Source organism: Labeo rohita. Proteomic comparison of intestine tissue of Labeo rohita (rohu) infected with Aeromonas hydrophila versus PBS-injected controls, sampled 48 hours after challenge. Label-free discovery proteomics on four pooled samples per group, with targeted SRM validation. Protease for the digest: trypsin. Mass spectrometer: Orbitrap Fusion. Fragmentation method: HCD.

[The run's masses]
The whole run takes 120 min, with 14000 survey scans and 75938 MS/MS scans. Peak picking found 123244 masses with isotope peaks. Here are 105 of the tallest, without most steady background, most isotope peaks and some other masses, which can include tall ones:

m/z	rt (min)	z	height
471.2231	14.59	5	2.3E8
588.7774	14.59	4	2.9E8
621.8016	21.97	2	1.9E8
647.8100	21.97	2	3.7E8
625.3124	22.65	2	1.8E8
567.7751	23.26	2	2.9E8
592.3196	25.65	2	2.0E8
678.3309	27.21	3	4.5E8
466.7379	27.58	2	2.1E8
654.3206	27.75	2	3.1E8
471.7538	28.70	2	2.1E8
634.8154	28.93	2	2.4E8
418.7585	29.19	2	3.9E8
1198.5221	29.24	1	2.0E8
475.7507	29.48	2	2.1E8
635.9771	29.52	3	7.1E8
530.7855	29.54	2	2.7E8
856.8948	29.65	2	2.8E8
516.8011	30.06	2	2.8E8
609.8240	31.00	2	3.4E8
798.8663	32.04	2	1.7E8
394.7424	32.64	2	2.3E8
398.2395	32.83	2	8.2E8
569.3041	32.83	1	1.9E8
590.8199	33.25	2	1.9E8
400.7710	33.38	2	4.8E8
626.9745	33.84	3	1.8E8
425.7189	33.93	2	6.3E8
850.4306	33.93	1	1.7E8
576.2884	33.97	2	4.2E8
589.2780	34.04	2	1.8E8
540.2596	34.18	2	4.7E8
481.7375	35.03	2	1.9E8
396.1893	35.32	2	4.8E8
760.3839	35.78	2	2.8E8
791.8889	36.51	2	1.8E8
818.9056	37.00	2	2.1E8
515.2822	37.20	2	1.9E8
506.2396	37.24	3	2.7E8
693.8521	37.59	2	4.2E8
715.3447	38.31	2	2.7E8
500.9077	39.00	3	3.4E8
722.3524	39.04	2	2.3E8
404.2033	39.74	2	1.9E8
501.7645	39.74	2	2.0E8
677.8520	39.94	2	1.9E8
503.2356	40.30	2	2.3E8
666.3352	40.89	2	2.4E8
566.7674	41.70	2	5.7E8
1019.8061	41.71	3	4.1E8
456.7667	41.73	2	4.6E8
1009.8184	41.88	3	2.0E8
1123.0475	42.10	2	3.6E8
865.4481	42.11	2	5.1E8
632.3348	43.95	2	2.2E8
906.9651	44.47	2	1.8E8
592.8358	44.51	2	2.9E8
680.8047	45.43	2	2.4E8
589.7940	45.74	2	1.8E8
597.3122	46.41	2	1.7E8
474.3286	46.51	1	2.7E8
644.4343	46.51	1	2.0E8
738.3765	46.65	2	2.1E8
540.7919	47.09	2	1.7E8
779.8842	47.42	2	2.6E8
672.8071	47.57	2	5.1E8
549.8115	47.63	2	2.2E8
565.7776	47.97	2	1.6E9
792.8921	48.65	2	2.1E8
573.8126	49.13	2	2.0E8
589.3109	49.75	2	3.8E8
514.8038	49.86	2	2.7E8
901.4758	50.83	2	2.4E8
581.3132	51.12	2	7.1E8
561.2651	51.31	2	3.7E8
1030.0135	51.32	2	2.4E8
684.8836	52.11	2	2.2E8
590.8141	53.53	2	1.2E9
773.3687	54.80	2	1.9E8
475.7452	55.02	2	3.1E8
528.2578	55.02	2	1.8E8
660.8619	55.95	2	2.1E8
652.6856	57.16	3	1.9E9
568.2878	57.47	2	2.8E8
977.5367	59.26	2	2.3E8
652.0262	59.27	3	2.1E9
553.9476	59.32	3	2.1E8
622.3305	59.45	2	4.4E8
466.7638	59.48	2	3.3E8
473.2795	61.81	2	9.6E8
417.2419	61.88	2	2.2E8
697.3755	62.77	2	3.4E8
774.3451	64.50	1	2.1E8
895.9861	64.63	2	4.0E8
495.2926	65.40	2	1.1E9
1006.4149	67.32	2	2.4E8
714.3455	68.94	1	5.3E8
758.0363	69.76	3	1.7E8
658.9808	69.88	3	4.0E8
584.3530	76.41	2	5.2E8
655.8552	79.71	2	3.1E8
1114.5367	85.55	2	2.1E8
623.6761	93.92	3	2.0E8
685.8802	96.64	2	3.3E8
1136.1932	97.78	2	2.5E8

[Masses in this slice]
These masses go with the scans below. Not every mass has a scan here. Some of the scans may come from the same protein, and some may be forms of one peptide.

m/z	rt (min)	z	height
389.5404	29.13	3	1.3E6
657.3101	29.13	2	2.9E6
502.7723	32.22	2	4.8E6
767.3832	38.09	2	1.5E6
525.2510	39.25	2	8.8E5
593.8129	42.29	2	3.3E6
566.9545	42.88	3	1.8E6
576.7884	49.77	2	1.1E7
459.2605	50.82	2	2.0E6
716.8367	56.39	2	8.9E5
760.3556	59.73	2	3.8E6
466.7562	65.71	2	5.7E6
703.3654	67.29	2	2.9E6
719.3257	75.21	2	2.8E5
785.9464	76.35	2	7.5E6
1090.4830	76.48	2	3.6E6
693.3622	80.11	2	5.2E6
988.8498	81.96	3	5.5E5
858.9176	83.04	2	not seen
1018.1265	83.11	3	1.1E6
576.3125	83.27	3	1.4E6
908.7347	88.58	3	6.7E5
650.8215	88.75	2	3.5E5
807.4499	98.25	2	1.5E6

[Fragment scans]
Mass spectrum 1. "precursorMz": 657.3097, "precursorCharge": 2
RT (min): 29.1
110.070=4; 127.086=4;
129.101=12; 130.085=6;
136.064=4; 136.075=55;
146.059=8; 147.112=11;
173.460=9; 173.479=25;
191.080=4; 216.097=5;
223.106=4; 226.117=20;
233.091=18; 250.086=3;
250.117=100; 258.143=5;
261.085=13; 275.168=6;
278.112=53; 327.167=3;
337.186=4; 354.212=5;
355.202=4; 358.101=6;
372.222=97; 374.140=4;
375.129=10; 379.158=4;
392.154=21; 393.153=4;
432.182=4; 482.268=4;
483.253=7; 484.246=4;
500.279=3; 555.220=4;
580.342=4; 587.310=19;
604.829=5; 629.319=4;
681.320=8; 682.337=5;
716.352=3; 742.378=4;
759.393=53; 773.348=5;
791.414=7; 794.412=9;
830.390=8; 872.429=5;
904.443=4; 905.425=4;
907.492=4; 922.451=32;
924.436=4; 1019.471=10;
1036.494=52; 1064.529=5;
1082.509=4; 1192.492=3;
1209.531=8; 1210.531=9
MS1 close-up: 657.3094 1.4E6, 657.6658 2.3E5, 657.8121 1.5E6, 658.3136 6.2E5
Peptide candidates: {"NYNYTASQPQK": "99%"}
Source protein: rhomboid protease (ROHU_017194, A0A498NGY9)
Assigned peaks: 147.112: y1 | 275.168: y2 | 372.222: y3 | 500.279: y4 | 587.310: y5 | 759.393: y7 | 922.451: y8 | 1036.494: y9 | 278.112: b2 | 392.154: b3 | 555.220: b4 | 129.101: y1-18 | 130.085: y1-17 | 258.143: y2-17 | 354.212: y3-18 | 482.268: y4-18 | 483.253: y4-17 | 904.443: y8-18 | 905.425: y8-17 | 1019.471: y9-17 | 261.085: b2-17 | 374.140: b3-18 | 375.129: b3-17 | 250.117: a2 | 216.097: int(SQ) | 226.117: int(QP) | 379.158: int(NYT) | 136.075: Y immonium

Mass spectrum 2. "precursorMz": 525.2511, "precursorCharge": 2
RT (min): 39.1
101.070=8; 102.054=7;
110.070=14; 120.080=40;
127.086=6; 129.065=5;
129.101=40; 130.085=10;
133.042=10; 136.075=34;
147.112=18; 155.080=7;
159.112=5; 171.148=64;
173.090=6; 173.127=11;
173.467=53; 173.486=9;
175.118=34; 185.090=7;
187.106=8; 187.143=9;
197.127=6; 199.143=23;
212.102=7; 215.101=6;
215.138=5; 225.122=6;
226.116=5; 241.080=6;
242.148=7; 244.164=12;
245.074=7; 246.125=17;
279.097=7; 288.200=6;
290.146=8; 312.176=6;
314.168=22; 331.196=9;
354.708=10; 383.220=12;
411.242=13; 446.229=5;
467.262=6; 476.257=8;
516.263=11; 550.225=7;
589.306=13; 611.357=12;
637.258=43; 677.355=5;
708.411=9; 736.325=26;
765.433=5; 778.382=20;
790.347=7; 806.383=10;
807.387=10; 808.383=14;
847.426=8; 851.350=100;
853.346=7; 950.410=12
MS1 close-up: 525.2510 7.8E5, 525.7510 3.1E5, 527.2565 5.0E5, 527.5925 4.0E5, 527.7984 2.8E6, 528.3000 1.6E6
Peptide candidates: {"VVDVSMEDR": "99%"}
Source protein: Cell surface glyco MUC18-like isoform X1 (ROHU_006343, A0A498N568)
Assigned peaks: 175.118: y1 | 290.146: y2 | 550.225: y4 | 637.258: y5 | 736.325: y6 | 851.350: y7 | 950.410: y8 | 199.143: b2 | 314.168: b3 | 171.148: a2 | 102.054: E immonium

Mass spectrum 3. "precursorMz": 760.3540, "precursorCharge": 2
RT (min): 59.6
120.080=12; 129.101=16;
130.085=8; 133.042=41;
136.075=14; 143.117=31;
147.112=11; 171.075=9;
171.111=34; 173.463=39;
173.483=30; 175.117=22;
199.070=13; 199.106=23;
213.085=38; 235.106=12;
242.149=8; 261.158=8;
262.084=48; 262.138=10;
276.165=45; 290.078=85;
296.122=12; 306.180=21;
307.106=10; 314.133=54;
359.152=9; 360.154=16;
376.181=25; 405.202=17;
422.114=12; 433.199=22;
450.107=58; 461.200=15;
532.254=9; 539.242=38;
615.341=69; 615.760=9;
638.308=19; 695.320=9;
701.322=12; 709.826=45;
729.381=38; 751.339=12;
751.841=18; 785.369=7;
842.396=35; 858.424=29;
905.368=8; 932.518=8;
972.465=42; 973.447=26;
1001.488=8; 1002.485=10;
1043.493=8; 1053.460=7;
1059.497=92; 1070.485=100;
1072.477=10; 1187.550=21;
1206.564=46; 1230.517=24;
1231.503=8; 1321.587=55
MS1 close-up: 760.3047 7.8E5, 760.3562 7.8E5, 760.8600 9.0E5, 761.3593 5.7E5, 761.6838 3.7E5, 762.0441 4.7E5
Peptide candidates: {"TPDFSNENPLETR": "99%"}
Source protein: Sodium/potassium-transporting ATPase subunit alpha-1 (ROHU_028798, A0A498M4D0)
Assigned peaks: 175.117: y1 | 276.165: y2 | 405.202: y3 | 615.341: y5 | 729.381: y6 | 858.424: y7 | 972.465: y8 | 1059.497: y9 | 1206.564: y10 | 1321.587: y11 | 709.826: y12^2 | 199.106: b2 | 314.133: b3 | 461.200: b4 | 296.122: b3-18 | 171.111: a2 | 751.339: parent-18^2 | 751.841: parent-17^2 | 213.085: int(PD) | 235.106: int(FS) | 360.154: int(PDF) | 120.080: F immonium

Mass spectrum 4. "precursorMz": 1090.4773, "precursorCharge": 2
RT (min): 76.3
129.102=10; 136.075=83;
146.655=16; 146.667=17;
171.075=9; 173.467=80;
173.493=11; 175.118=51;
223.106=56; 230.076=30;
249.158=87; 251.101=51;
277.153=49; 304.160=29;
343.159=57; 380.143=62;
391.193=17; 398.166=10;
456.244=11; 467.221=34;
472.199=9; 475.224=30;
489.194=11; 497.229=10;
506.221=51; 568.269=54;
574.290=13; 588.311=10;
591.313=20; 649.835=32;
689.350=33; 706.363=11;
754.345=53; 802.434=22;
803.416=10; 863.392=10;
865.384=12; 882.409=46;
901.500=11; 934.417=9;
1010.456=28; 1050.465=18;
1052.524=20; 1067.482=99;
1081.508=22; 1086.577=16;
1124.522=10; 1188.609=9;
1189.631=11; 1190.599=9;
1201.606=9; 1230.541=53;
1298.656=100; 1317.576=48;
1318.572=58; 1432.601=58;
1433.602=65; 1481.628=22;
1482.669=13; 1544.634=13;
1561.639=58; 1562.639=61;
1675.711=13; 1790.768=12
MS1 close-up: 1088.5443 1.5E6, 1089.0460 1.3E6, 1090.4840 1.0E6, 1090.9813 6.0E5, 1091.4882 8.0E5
Peptide candidates: {"YLNDLEDSYGQQWTYER": "99%"}
Source protein: Sodium/potassium-transporting ATPase subunit alpha-1 (ROHU_028798, A0A498M4D0)
Assigned peaks: 175.118: y1 | 304.160: y2 | 467.221: y3 | 568.269: y4 | 754.345: y5 | 882.409: y6 | 1010.456: y7 | 1067.482: y8 | 1230.541: y9 | 1317.576: y10 | 1432.601: y11 | 1561.639: y12 | 277.153: b2 | 391.193: b3 | 506.221: b4 | 865.384: y6-17 | 1050.465: y8-17 | 489.194: b4-17 | 249.158: a2 | 223.106: int(SY-28) | 230.076: int(ND) | 251.101: int(SY) | 343.159: int(LND) | 456.244: int(LNDL) | 472.199: int(NDLE) | 136.075: Y immonium | 1318.572: y10 M+1 | 1433.602: y11 M+1 | 1562.639: y12 M+1

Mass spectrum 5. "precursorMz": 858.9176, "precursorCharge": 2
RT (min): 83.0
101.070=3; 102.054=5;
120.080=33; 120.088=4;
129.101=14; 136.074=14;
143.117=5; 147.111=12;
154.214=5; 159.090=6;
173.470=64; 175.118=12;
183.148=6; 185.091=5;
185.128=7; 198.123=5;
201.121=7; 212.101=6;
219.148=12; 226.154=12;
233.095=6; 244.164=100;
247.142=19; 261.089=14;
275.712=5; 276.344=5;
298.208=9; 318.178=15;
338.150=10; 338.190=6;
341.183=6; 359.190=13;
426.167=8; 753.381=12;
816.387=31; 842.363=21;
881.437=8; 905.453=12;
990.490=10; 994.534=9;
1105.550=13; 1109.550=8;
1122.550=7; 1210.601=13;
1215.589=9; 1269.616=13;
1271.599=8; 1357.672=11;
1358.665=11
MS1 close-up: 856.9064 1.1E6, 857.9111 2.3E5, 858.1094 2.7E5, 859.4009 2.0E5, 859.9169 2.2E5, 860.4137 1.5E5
Peptide candidates: {"EMVFTDLQSLNTYR": "99%"}
Source protein: SSUH2-like protein (H4Q32_000172, A0ABQ8LK72)
Assigned peaks: 175.118: y1 | 753.381: y6 | 881.437: y7 | 994.534: y8 | 1109.550: y9 | 1210.601: y10 | 1357.672: y11 | 261.089: b2 | 102.054: a1 | 233.095: a2 | 101.070: Q immonium | 120.080: F immonium | 136.074: Y immonium | 1358.665: y11 M+1

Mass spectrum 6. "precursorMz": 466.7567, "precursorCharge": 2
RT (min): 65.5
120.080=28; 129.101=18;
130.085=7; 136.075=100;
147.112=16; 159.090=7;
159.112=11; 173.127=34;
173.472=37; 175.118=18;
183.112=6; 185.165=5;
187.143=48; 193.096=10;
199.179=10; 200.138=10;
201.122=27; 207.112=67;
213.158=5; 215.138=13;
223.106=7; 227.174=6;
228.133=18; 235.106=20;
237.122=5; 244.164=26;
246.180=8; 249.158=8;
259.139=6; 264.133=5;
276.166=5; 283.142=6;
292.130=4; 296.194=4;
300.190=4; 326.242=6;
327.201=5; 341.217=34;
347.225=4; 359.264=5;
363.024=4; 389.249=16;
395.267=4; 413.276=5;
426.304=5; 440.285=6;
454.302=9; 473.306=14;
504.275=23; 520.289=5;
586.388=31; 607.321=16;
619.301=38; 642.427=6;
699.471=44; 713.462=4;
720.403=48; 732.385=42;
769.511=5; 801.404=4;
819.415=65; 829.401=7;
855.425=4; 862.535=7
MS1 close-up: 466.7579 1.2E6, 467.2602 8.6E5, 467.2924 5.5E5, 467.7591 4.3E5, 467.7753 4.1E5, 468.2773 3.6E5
Peptide candidates: {"LSLDDLTR": "99%"}
Source protein: Sodium/potassium-transporting ATPase subunit alpha-1 (ROHU_028798, A0A498M4D0)
Assigned peaks: 175.118: y1 | 276.166: y2 | 389.249: y3 | 504.275: y4 | 619.301: y5 | 732.385: y6 | 819.415: y7 | 201.122: b2 | 259.139: y2-17 | 801.404: y7-18 | 183.112: b2-18 | 296.194: b3-18 | 173.127: a2

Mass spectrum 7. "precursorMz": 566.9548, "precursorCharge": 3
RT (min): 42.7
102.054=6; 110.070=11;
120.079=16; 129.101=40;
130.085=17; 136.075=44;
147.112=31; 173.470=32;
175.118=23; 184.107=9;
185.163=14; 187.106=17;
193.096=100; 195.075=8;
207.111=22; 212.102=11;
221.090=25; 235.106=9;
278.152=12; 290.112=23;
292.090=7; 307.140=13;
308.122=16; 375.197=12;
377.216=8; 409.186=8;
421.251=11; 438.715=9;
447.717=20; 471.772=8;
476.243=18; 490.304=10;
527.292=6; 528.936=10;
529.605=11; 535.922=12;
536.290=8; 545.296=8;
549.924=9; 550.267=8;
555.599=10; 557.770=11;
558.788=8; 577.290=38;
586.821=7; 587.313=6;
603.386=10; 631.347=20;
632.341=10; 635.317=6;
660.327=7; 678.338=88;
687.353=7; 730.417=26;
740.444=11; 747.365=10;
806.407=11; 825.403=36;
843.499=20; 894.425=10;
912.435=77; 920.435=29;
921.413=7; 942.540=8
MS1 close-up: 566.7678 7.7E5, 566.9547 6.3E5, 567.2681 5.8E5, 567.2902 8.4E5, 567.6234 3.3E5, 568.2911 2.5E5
Peptide candidates: {"NPNSNTETTHLLVMK": "99%"}
Source protein: Sodium/potassium-transporting ATPase subunit alpha-1 (ROHU_028798, A0A498M4D0)
Assigned peaks: 147.112: y1 | 278.152: y2 | 377.216: y3 | 490.304: y4 | 603.386: y5 | 740.444: y6 | 421.251: y7^2 | 942.540: y8 | 471.772: y8^2 | 536.290: y9^2 | 586.821: y10^2 | 687.353: y12^2 | 528.936: y14^3 | 212.102: b2 | 129.101: y1-18 | 130.085: y1-17 | 527.292: y9-18^2 | 635.317: y11-17^2 | 678.338: y12-18^2 | 195.075: b2-17 | 184.107: a2 | 102.054: E immonium | 110.070: H immonium
Further peaks fit a co-eluting peptide: GYSFTTTAER (2+), giving 175.118: y1 | 221.090: b2 | 308.122: b3 | 375.197: y3 | 476.243: y4 | 577.290: y5 | 825.403: y7 | 912.435: y8

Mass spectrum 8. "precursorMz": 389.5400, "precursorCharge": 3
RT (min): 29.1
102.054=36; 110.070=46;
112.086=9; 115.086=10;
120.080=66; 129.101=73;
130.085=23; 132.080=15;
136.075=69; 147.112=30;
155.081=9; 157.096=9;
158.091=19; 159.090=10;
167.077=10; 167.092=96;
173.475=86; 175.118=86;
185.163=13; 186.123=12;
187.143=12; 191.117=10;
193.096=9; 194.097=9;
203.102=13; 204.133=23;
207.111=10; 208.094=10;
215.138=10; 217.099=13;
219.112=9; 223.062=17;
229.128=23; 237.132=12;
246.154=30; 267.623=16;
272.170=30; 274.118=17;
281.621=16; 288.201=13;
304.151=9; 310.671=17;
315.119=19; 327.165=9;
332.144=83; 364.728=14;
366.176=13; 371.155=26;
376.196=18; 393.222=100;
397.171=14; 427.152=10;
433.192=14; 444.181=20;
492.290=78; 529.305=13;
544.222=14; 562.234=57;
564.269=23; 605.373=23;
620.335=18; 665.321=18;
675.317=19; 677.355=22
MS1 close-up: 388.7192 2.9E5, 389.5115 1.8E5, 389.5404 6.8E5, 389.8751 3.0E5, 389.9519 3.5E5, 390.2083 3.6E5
Peptide candidates: {"[+57.0215]-HHTEIVFAR": "40%", "HH[+57.0215]TEIVFAR": "20%", "H[+57.0215]HTEIVFAR": "15%"}
The doubt is over which residue is modified.
Source protein: Sodium/potassium-transporting ATPase subunit alpha-1 (ROHU_028798, A0A498M4D0), if the peptide is right
Assigned peaks (top candidate): 175.118: y1 | 246.154: y2 | 393.222: y3 | 492.290: y4 | 605.373: y5 | 332.144: b2 | 433.192: b3 | 217.099: b3^2 | 562.234: b4 | 281.621: b4^2 | 675.317: b5 | 158.091: y1-17 | 229.128: y2-17 | 376.196: y3-17 | 208.094: b3-18^2 | 544.222: b4-18 | 167.092: a1 | 304.151: a2 | 191.117: int(FA-28) | 219.112: int(FA) | 102.054: E immonium | 110.070: H immonium | 112.086: R-17 immonium | 120.080: F immonium

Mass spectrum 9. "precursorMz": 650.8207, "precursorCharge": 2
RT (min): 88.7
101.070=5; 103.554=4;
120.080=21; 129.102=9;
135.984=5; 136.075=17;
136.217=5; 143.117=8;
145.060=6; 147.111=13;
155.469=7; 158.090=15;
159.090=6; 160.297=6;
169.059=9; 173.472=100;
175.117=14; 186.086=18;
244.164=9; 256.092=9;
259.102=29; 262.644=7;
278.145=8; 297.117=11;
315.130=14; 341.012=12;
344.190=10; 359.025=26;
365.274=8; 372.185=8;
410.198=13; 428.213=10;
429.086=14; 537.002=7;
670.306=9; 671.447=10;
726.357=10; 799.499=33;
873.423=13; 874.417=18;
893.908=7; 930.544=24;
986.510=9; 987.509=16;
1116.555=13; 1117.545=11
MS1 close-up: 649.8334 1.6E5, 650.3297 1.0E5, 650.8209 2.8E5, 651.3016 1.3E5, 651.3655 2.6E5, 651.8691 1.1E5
Peptide candidates: {"NAELFEQFFR": "99%"}
Source protein: Glypican-4 (H4Q32_020827, A0ABQ8M1M8)
Assigned peaks: 175.117: y1 | 726.357: y5 | 873.423: y6 | 986.510: y7 | 186.086: b2 | 315.130: b3 | 428.213: b4 | 169.059: b2-17 | 297.117: b3-18 | 410.198: b4-18 | 158.090: a2 | 101.070: Q immonium | 120.080: F immonium

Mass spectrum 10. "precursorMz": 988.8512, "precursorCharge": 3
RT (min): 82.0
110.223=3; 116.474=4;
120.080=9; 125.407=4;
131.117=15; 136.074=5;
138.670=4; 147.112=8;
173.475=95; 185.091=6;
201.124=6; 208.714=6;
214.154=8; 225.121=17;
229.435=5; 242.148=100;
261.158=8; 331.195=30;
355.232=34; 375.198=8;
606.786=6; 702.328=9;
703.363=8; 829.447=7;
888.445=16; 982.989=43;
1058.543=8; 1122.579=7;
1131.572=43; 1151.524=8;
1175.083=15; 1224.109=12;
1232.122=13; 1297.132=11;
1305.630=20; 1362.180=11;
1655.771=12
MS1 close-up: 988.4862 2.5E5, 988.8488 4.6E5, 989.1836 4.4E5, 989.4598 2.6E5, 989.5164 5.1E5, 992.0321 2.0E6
Peptide candidates: {"LQIFNSPSLPVIEETHTGISVNAGEPSK": "90%"}
Source protein: Cell surface glyco MUC18-like isoform X1 (ROHU_006343, A0A498N568)
Assigned peaks: 147.112: y1 | 331.195: y3 | 702.328: y7 | 888.445: y9 | 1058.543: y11 | 1655.771: y16 | 982.989: y19^2 | 1131.572: y22^2 | 1175.083: y23^2 | 1232.122: y24^2 | 1305.630: y25^2 | 1362.180: y26^2 | 242.148: b2 | 355.232: b3 | 703.363: b6 | 1122.579: y22-18^2 | 1297.132: y25-17^2 | 225.121: b2-17 | 214.154: a2 | 185.091: int(SP) | 201.124: int(SL) | 261.158: int(IF) | 375.198: int(IFN) | 120.080: F immonium

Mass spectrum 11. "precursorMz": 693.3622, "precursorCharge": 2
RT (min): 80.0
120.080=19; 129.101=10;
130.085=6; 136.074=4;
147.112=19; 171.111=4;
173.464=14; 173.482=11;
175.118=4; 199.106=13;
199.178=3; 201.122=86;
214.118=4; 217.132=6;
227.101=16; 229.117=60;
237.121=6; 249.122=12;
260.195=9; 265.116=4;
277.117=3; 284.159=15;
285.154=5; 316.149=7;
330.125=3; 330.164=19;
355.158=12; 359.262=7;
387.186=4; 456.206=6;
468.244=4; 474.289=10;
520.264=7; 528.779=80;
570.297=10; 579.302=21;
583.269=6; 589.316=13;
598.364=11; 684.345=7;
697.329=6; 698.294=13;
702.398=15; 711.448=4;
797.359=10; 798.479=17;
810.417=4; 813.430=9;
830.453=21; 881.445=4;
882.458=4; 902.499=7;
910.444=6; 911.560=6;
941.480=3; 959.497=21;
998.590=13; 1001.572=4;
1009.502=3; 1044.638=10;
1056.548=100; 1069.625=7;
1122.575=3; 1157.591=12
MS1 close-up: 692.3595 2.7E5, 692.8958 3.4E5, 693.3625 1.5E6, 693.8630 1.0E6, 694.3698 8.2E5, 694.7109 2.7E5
Peptide candidates: {"DLTPEQLDDVLK": "99%"}
Source protein: Sodium/potassium-transporting ATPase subunit alpha-1 (ROHU_028798, A0A498M4D0)
Assigned peaks: 147.112: y1 | 260.195: y2 | 359.262: y3 | 474.289: y4 | 589.316: y5 | 702.398: y6 | 830.453: y7 | 959.497: y8 | 1056.548: y9 | 528.779: y9^2 | 1157.591: y10 | 579.302: y10^2 | 229.117: b2 | 330.164: b3 | 129.101: y1-18 | 130.085: y1-17 | 813.430: y7-17 | 941.480: y8-18 | 520.264: y9-17^2 | 570.297: y10-18^2 | 201.122: a2 | 684.345: parent-18^2 | 171.111: int(TP-28) | 199.106: int(TP) | 227.101: int(PE) | 330.125: int(DDV) | 355.158: int(PEQ) | 456.206: int(TPEQ) | 468.244: int(PEQL) | 583.269: int(PEQLD) | 698.294: int(PEQLDD)

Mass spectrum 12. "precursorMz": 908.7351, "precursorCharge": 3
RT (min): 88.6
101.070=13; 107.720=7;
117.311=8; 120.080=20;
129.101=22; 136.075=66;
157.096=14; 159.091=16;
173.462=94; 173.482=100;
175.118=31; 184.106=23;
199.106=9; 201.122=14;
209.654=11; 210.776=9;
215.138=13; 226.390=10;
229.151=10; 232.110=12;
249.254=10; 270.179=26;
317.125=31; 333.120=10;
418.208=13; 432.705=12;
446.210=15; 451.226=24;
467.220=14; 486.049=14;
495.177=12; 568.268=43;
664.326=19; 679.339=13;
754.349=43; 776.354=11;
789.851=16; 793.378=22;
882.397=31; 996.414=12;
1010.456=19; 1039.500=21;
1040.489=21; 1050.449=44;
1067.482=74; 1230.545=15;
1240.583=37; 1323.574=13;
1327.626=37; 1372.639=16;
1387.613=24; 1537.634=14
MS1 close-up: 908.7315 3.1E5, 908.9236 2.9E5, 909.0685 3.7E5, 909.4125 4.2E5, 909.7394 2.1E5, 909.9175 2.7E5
Compared with scan 4, this peptide measures about 544.24 Da heavier. The peaks in common include that scan's y1, y3, y4, y5, y6, y7, y8 and y9. Shifted by that mass: that scan's b4 to 1050.449 (b8 here).
Peptide candidates: {"WDDKYLNDLEDSYGQQWTYER": "90%"}
Source protein: Sodium/potassium-transporting ATPase subunit alpha-1 (ROHU_028798, A0A498M4D0)
Assigned peaks: 175.118: y1 | 467.220: y3 | 568.268: y4 | 754.349: y5 | 882.397: y6 | 1010.456: y7 | 1067.482: y8 | 1230.545: y9 | 1050.449: b8 | 432.705: y6-18^2 | 101.070: Q immonium | 136.075: Y immonium | 159.091: W immonium

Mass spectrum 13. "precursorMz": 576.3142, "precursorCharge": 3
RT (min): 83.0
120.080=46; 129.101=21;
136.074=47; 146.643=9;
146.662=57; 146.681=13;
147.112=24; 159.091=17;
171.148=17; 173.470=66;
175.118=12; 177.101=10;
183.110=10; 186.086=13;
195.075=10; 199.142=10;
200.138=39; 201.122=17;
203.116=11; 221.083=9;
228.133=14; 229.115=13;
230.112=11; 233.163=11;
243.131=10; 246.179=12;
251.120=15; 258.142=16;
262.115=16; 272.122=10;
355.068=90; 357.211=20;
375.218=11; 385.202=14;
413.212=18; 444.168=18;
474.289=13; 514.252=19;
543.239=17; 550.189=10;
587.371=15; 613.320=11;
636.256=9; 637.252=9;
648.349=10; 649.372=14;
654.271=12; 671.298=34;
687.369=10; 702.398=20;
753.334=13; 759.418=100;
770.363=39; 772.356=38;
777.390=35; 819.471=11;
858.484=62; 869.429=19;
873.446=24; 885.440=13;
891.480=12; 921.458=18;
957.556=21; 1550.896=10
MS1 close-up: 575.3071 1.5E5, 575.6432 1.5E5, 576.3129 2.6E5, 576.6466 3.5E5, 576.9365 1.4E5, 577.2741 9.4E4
Peptide candidates: {"NINAEEVVVGDLVEVK": "99%"}
Source protein: Sodium/potassium-transporting ATPase subunit alpha-1 (ROHU_028798, A0A498M4D0)
Assigned peaks: 147.112: y1 | 246.179: y2 | 375.218: y3 | 474.289: y4 | 587.371: y5 | 702.398: y6 | 759.418: y7 | 858.484: y8 | 957.556: y9 | 228.133: b2 | 413.212: b4 | 671.298: b6 | 770.363: b7 | 869.429: b8 | 129.101: y1-18 | 357.211: y3-18 | 654.271: b6-17 | 753.334: b7-17 | 200.138: a2 | 272.122: int(VGD) | 385.202: int(VGDL) | 444.168: int(NAEE)

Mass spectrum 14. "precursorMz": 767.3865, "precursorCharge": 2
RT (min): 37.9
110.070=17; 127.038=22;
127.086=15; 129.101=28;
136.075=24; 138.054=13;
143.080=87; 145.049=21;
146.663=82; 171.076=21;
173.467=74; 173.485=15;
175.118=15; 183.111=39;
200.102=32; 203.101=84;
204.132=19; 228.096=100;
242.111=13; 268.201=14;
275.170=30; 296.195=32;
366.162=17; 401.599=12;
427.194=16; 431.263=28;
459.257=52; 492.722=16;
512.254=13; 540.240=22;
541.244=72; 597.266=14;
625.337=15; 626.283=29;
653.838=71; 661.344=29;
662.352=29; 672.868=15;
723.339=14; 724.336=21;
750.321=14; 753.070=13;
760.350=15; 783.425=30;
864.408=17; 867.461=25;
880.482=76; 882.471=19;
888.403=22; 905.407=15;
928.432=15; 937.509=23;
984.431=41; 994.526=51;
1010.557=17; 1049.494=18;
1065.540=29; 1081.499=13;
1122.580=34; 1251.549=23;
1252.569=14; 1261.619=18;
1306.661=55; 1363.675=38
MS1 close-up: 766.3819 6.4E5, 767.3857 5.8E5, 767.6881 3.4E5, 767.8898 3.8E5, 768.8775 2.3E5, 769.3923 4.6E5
Peptide candidates: no confident match

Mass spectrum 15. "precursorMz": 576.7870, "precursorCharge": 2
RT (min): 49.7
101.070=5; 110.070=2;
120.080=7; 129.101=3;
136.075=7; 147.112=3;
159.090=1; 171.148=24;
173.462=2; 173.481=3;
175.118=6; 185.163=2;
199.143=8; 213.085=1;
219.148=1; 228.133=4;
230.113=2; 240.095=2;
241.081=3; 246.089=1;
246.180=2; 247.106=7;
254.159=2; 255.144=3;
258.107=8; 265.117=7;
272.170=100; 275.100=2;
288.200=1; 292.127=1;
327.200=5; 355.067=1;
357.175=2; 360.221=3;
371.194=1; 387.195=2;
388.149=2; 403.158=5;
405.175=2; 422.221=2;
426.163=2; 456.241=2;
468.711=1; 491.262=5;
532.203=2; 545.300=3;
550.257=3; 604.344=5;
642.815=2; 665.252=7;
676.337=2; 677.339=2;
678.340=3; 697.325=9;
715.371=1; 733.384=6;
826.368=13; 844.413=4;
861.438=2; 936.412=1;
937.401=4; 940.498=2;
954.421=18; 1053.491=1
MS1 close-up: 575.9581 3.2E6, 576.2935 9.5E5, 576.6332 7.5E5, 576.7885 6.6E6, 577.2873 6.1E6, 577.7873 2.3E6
Peptide candidates: {"VVQEFYDPR": "99%"}
Source protein: rhomboid protease (ROHU_017194, A0A498NGY9)
Assigned peaks: 175.118: y1 | 272.170: y2 | 387.195: y3 | 550.257: y4 | 697.325: y5 | 826.368: y6 | 954.421: y7 | 1053.491: y8 | 199.143: b2 | 327.200: b3 | 456.241: b4 | 254.159: y2-18 | 255.144: y2-17 | 405.175: y6-17^2 | 936.412: y7-18 | 937.401: y7-17 | 468.711: y7-18^2 | 171.148: a2 | 213.085: int(DP) | 228.133: int(VQ) | 230.113: int(QE-28) | 240.095: int(QE-18) | 258.107: int(QE) | 357.175: int(VQE) | 426.163: int(FYD) | 101.070: Q immonium | 120.080: F immonium | 136.075: Y immonium
Further peaks fit a co-eluting peptide: EYQELMNVK (2+), giving 147.112: y1 | 246.180: y2 | 360.221: y3 | 491.262: y4 | 604.344: y5 | 733.384: y6 | 861.438: y7

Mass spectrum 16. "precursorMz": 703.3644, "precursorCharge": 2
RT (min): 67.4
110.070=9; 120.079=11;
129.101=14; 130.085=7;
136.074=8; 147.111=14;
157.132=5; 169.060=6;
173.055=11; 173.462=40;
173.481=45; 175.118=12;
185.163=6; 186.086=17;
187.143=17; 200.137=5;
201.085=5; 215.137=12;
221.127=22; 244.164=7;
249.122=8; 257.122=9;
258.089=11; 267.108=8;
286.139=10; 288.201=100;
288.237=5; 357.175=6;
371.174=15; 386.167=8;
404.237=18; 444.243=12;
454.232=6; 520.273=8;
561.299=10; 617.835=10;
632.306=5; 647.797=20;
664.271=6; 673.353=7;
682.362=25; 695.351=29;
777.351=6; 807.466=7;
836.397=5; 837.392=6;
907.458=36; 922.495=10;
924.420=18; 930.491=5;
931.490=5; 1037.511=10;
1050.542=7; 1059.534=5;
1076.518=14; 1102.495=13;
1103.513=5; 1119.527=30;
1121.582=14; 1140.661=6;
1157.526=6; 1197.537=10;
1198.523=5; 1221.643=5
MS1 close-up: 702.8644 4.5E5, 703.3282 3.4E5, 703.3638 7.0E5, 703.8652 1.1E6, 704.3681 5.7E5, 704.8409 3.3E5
Peptide candidates: {"GQAEIPC[+57.0215]LYNLK": "60%"}
Source protein: Cell surface glyco MUC18-like isoform X1 (ROHU_006343, A0A498N568), if the peptide is right
Assigned peaks: 147.111: y1 | 907.458: y7 | 454.232: y7^2 | 186.086: b2 | 257.122: b3 | 386.167: b4 | 129.101: y1-18 | 130.085: y1-17 | 520.273: y4-17 | 169.060: b2-17 | 136.074: Y immonium

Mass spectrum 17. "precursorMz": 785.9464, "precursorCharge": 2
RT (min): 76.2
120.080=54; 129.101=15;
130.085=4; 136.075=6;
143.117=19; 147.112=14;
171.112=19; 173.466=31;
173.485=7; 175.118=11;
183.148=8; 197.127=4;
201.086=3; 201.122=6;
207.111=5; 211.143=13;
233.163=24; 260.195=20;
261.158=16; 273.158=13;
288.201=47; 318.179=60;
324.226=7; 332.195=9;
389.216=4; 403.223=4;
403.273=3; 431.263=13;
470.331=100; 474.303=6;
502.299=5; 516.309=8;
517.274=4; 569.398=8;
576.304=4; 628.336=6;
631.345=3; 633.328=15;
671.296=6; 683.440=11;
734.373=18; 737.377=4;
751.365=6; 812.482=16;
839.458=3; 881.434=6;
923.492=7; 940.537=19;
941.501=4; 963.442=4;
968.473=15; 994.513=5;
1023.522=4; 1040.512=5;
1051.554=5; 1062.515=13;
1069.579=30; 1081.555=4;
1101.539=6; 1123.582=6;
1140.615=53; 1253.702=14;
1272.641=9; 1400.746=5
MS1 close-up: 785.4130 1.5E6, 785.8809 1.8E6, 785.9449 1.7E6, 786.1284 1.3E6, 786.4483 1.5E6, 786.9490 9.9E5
Peptide candidates: {"AVFLAEQENVPILK": "99%"}
Source protein: Sodium/potassium-transporting ATPase subunit alpha-1 (ROHU_028798, A0A498M4D0)
Assigned peaks: 147.112: y1 | 260.195: y2 | 470.331: y4 | 569.398: y5 | 683.440: y6 | 812.482: y7 | 940.537: y8 | 1069.579: y9 | 1140.615: y10 | 1253.702: y11 | 171.112: b2 | 318.179: b3 | 431.263: b4 | 502.299: b5 | 631.345: b6 | 129.101: y1-18 | 130.085: y1-17 | 1123.582: y10-17 | 143.117: a2 | 474.303: a5 | 183.148: int(PI-28) | 197.127: int(VP) | 201.086: int(AE) | 211.143: int(PI) | 233.163: int(FL-28) | 261.158: int(FL) | 324.226: int(PIL) | 332.195: int(FLA) | 120.080: F immonium

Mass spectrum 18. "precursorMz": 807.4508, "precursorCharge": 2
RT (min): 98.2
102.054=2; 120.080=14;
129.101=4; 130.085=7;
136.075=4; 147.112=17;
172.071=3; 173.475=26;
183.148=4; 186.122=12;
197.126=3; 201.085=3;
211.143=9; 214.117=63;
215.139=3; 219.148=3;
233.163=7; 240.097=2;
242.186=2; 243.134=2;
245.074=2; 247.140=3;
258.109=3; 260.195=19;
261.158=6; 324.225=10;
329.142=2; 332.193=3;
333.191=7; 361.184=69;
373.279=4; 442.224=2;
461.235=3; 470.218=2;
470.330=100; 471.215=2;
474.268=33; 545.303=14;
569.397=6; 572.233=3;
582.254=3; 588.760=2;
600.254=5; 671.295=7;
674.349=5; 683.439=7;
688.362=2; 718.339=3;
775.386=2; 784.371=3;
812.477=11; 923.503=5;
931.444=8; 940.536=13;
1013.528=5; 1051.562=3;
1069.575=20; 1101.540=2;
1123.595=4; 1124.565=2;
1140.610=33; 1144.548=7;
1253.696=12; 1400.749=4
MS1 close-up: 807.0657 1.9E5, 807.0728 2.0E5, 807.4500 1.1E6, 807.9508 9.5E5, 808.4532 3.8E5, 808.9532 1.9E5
Against scan 17, the neutral mass is about 43.01 Da heavier. Recurring here: that scan's y4, y5, y6, y7, y8, y9, y10 and y11. Shifted by that mass: scan 17's b2 to 214.117, b3 to 361.184, b4 to 474.268, b5 to 545.303, b6 to 674.349.
Peptide candidates: {"[+43.0058]-AVFLAEQENVPILK": "90%"}
Source protein: Sodium/potassium-transporting ATPase subunit alpha-1 (ROHU_028798, A0A498M4D0)
Assigned peaks: 147.112: y1 | 260.195: y2 | 373.279: y3 | 470.330: y4 | 569.397: y5 | 683.439: y6 | 812.477: y7 | 940.536: y8 | 1069.575: y9 | 1140.610: y10 | 1253.696: y11 | 214.117: b2 | 361.184: b3 | 474.268: b4 | 545.303: b5 | 674.349: b6 | 931.444: b8 | 1144.548: b10 | 129.101: y1-18 | 130.085: y1-17 | 242.186: y2-18 | 923.503: y8-17 | 1051.562: y9-18 | 1123.595: y10-17 | 186.122: a2 | 333.191: a3 | 183.148: int(PI-28) | 197.126: int(VP) | 201.085: int(AE) | 211.143: int(PI) | 219.148: int(VF-28) | 233.163: int(FL-28) | 240.097: int(EQ-18) | 247.140: int(VF) | 258.109: int(EQ) | 261.158: int(FL) | 324.225: int(PIL) | 329.142: int(AEQ) | 332.193: int(FLA) | 442.224: int(LAEQ) | 461.235: int(FLAE) | 471.215: int(QENV) | 102.054: E immonium | 120.080: F immonium

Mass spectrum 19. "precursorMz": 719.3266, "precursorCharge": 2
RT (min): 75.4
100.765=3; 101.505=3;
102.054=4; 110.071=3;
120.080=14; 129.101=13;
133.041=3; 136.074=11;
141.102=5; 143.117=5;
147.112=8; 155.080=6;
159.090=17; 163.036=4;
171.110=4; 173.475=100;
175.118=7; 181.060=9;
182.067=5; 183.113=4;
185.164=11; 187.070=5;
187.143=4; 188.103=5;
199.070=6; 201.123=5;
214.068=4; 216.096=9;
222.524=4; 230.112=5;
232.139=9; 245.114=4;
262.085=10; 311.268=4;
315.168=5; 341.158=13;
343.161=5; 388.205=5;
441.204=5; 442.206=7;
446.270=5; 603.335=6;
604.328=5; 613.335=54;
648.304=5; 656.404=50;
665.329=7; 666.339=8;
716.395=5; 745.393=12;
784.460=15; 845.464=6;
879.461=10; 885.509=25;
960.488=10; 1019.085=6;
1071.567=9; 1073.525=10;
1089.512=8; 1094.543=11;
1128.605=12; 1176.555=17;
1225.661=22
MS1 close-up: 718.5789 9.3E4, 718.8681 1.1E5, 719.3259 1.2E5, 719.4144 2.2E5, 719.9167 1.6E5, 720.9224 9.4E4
Peptide candidates: {"NM[+15.9949]SEDELDDILK": "90%"}
Source protein: Sodium/potassium-transporting ATPase subunit alpha-1 (ROHU_028798, A0A498M4D0)
Assigned peaks: 147.112: y1 | 603.335: y5 | 845.464: y7 | 960.488: y8 | 1089.512: y9 | 1176.555: y10 | 262.085: b2 | 129.101: y1-18 | 102.054: E immonium

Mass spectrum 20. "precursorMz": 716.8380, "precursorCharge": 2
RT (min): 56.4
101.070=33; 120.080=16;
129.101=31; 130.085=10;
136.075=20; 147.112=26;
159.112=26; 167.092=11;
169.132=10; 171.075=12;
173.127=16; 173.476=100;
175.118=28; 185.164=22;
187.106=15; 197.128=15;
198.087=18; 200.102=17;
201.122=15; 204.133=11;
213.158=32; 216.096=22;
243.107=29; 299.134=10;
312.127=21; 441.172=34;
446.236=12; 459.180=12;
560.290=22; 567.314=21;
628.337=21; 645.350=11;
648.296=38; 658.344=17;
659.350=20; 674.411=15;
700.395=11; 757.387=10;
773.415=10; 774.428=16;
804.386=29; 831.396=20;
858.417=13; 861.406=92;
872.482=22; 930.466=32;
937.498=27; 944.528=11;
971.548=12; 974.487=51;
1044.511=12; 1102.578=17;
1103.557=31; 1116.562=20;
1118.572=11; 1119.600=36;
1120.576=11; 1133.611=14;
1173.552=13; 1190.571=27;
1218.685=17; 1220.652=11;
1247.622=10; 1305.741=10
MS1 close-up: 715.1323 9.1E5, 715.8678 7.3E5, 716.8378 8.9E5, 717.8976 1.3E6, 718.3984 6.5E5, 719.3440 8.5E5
Peptide candidates: {"[+43.0058]-AQSELGGVSDEAAR": "85%"}
Source protein: ATP synthase F(1) complex subunit delta, mitochondrial (ROHU_024938, A0A498MGL5)
Assigned peaks: 175.118: y1 | 446.236: y4 | 648.296: y6 | 804.386: y8 | 861.406: y9 | 974.487: y10 | 1190.571: y12 | 243.107: b2 | 459.180: b4 | 1173.552: y12-17 | 312.127: b3-18 | 441.172: b4-18 | 101.070: Q immonium

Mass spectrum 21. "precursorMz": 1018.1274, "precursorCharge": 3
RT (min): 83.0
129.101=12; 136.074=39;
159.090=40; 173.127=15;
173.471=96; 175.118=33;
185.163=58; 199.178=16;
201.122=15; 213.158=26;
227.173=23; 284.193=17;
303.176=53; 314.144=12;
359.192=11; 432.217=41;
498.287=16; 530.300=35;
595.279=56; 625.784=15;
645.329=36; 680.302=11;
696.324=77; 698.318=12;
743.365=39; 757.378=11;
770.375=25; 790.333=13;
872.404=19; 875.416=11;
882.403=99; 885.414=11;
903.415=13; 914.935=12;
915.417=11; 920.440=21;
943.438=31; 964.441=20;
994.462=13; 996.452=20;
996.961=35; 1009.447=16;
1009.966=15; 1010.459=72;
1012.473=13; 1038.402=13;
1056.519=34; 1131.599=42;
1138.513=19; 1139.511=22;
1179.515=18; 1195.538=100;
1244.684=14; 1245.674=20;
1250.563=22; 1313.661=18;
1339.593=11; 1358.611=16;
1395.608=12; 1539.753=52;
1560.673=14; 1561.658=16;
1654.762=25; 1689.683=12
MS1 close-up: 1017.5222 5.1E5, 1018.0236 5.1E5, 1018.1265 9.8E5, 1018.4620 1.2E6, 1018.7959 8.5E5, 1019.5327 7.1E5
Peptide candidates: {"VLWDDKYTNDLEDSYGQQWTYEQR": "99%"}
Source protein: Sodium/potassium-transporting ATPase subunit alpha-1 (ROHU_028798, A0A498M4D0)
Assigned peaks: 175.118: y1 | 303.176: y2 | 432.217: y3 | 595.279: y4 | 696.324: y5 | 882.403: y6 | 1010.459: y7 | 1138.513: y8 | 1195.538: y9 | 1358.611: y10 | 1560.673: y12 | 1689.683: y13 | 213.158: b2 | 757.378: b6 | 920.440: b7 | 1250.563: b10 | 625.784: b10^2 | 903.415: b7-17 | 185.163: a2 | 314.144: int(GQQ) | 136.074: Y immonium | 159.090: W immonium | 1139.511: y8 M+1
Further peaks fit a co-eluting peptide: IIGVDPEGSILAEPDELNR (2+), giving 227.173: b2 | 284.193: b3 | 498.287: b5 | 743.365: y6 | 872.404: y7 | 943.438: y8 | 1056.519: y9 | 1313.661: y12 | 1539.753: y14

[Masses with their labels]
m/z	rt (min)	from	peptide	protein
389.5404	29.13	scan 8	[+57.0215]-HHTEIVFAR (only a guess)	Sodium/potassium-transporting ATPase subunit alpha-1 (A0A498M4D0), if the peptide is right
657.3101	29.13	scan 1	NYNYTASQPQK	rhomboid protease (A0A498NGY9)
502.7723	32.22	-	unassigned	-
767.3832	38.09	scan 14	unassigned	-
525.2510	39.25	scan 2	VVDVSMEDR	Cell surface glyco MUC18-like isoform X1 (A0A498N568)
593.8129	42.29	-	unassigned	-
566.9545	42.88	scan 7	NPNSNTETTHLLVMK	Sodium/potassium-transporting ATPase subunit alpha-1 (A0A498M4D0)
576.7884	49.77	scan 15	VVQEFYDPR	rhomboid protease (A0A498NGY9)
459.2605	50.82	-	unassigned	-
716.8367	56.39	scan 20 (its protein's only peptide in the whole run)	[+43.0058]-AQSELGGVSDEAAR	ATP synthase F(1) complex subunit delta, mitochondrial (A0A498MGL5) (rests on one peptide)
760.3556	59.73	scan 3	TPDFSNENPLETR	Sodium/potassium-transporting ATPase subunit alpha-1 (A0A498M4D0)
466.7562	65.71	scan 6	LSLDDLTR	Sodium/potassium-transporting ATPase subunit alpha-1 (A0A498M4D0)
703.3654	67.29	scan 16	GQAEIPC[+57.0215]LYNLK (uncertain)	Cell surface glyco MUC18-like isoform X1 (A0A498N568), if the peptide is right
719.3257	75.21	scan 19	NM[+15.9949]SEDELDDILK	Sodium/potassium-transporting ATPase subunit alpha-1 (A0A498M4D0)
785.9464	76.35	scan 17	AVFLAEQENVPILK	Sodium/potassium-transporting ATPase subunit alpha-1 (A0A498M4D0)
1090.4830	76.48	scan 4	YLNDLEDSYGQQWTYER	Sodium/potassium-transporting ATPase subunit alpha-1 (A0A498M4D0)
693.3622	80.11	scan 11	DLTPEQLDDVLK	Sodium/potassium-transporting ATPase subunit alpha-1 (A0A498M4D0)
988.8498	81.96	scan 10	LQIFNSPSLPVIEETHTGISVNAGEPSK	Cell surface glyco MUC18-like isoform X1 (A0A498N568)
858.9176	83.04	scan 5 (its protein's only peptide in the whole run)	EMVFTDLQSLNTYR	SSUH2-like protein (A0ABQ8LK72) (rests on one peptide)
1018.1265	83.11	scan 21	VLWDDKYTNDLEDSYGQQWTYEQR	Sodium/potassium-transporting ATPase subunit alpha-1 (A0A498M4D0)
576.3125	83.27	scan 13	NINAEEVVVGDLVEVK	Sodium/potassium-transporting ATPase subunit alpha-1 (A0A498M4D0)
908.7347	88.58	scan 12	WDDKYLNDLEDSYGQQWTYER	Sodium/potassium-transporting ATPase subunit alpha-1 (A0A498M4D0)
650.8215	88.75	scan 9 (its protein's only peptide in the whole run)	NAELFEQFFR	Glypican-4 (A0ABQ8M1M8) (rests on one peptide)
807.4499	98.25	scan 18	[+43.0058]-AVFLAEQENVPILK	Sodium/potassium-transporting ATPase subunit alpha-1 (A0A498M4D0)

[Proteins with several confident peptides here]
- Scans 1 and 15: 2 peptides of rhomboid protease (ROHU_017194, A0A498NGY9). These scans cover residues 471-479 and 522-532 of its 548 residues.
- Scans 2 and 10: 2 peptides of Cell surface glyco MUC18-like isoform X1 (ROHU_006343, A0A498N568). These scans cover residues 23-31 and 139-166 of its 572 residues. Scan 16 may belong here too.
- Scans 3, 4, 6, 7, 11, 12, 13, 17, 18, 19 and 21: 10 peptides of Sodium/potassium-transporting ATPase subunit alpha-1 (ROHU_028798, A0A498M4D0). These scans cover residues 673-684, 891-911, 1081-1088, 1214-1229, 1263-1275, 1466-1479, 1530-1544, 1708-1719 and 1924-1947 of its 2060 residues. Scan 8 may belong here too.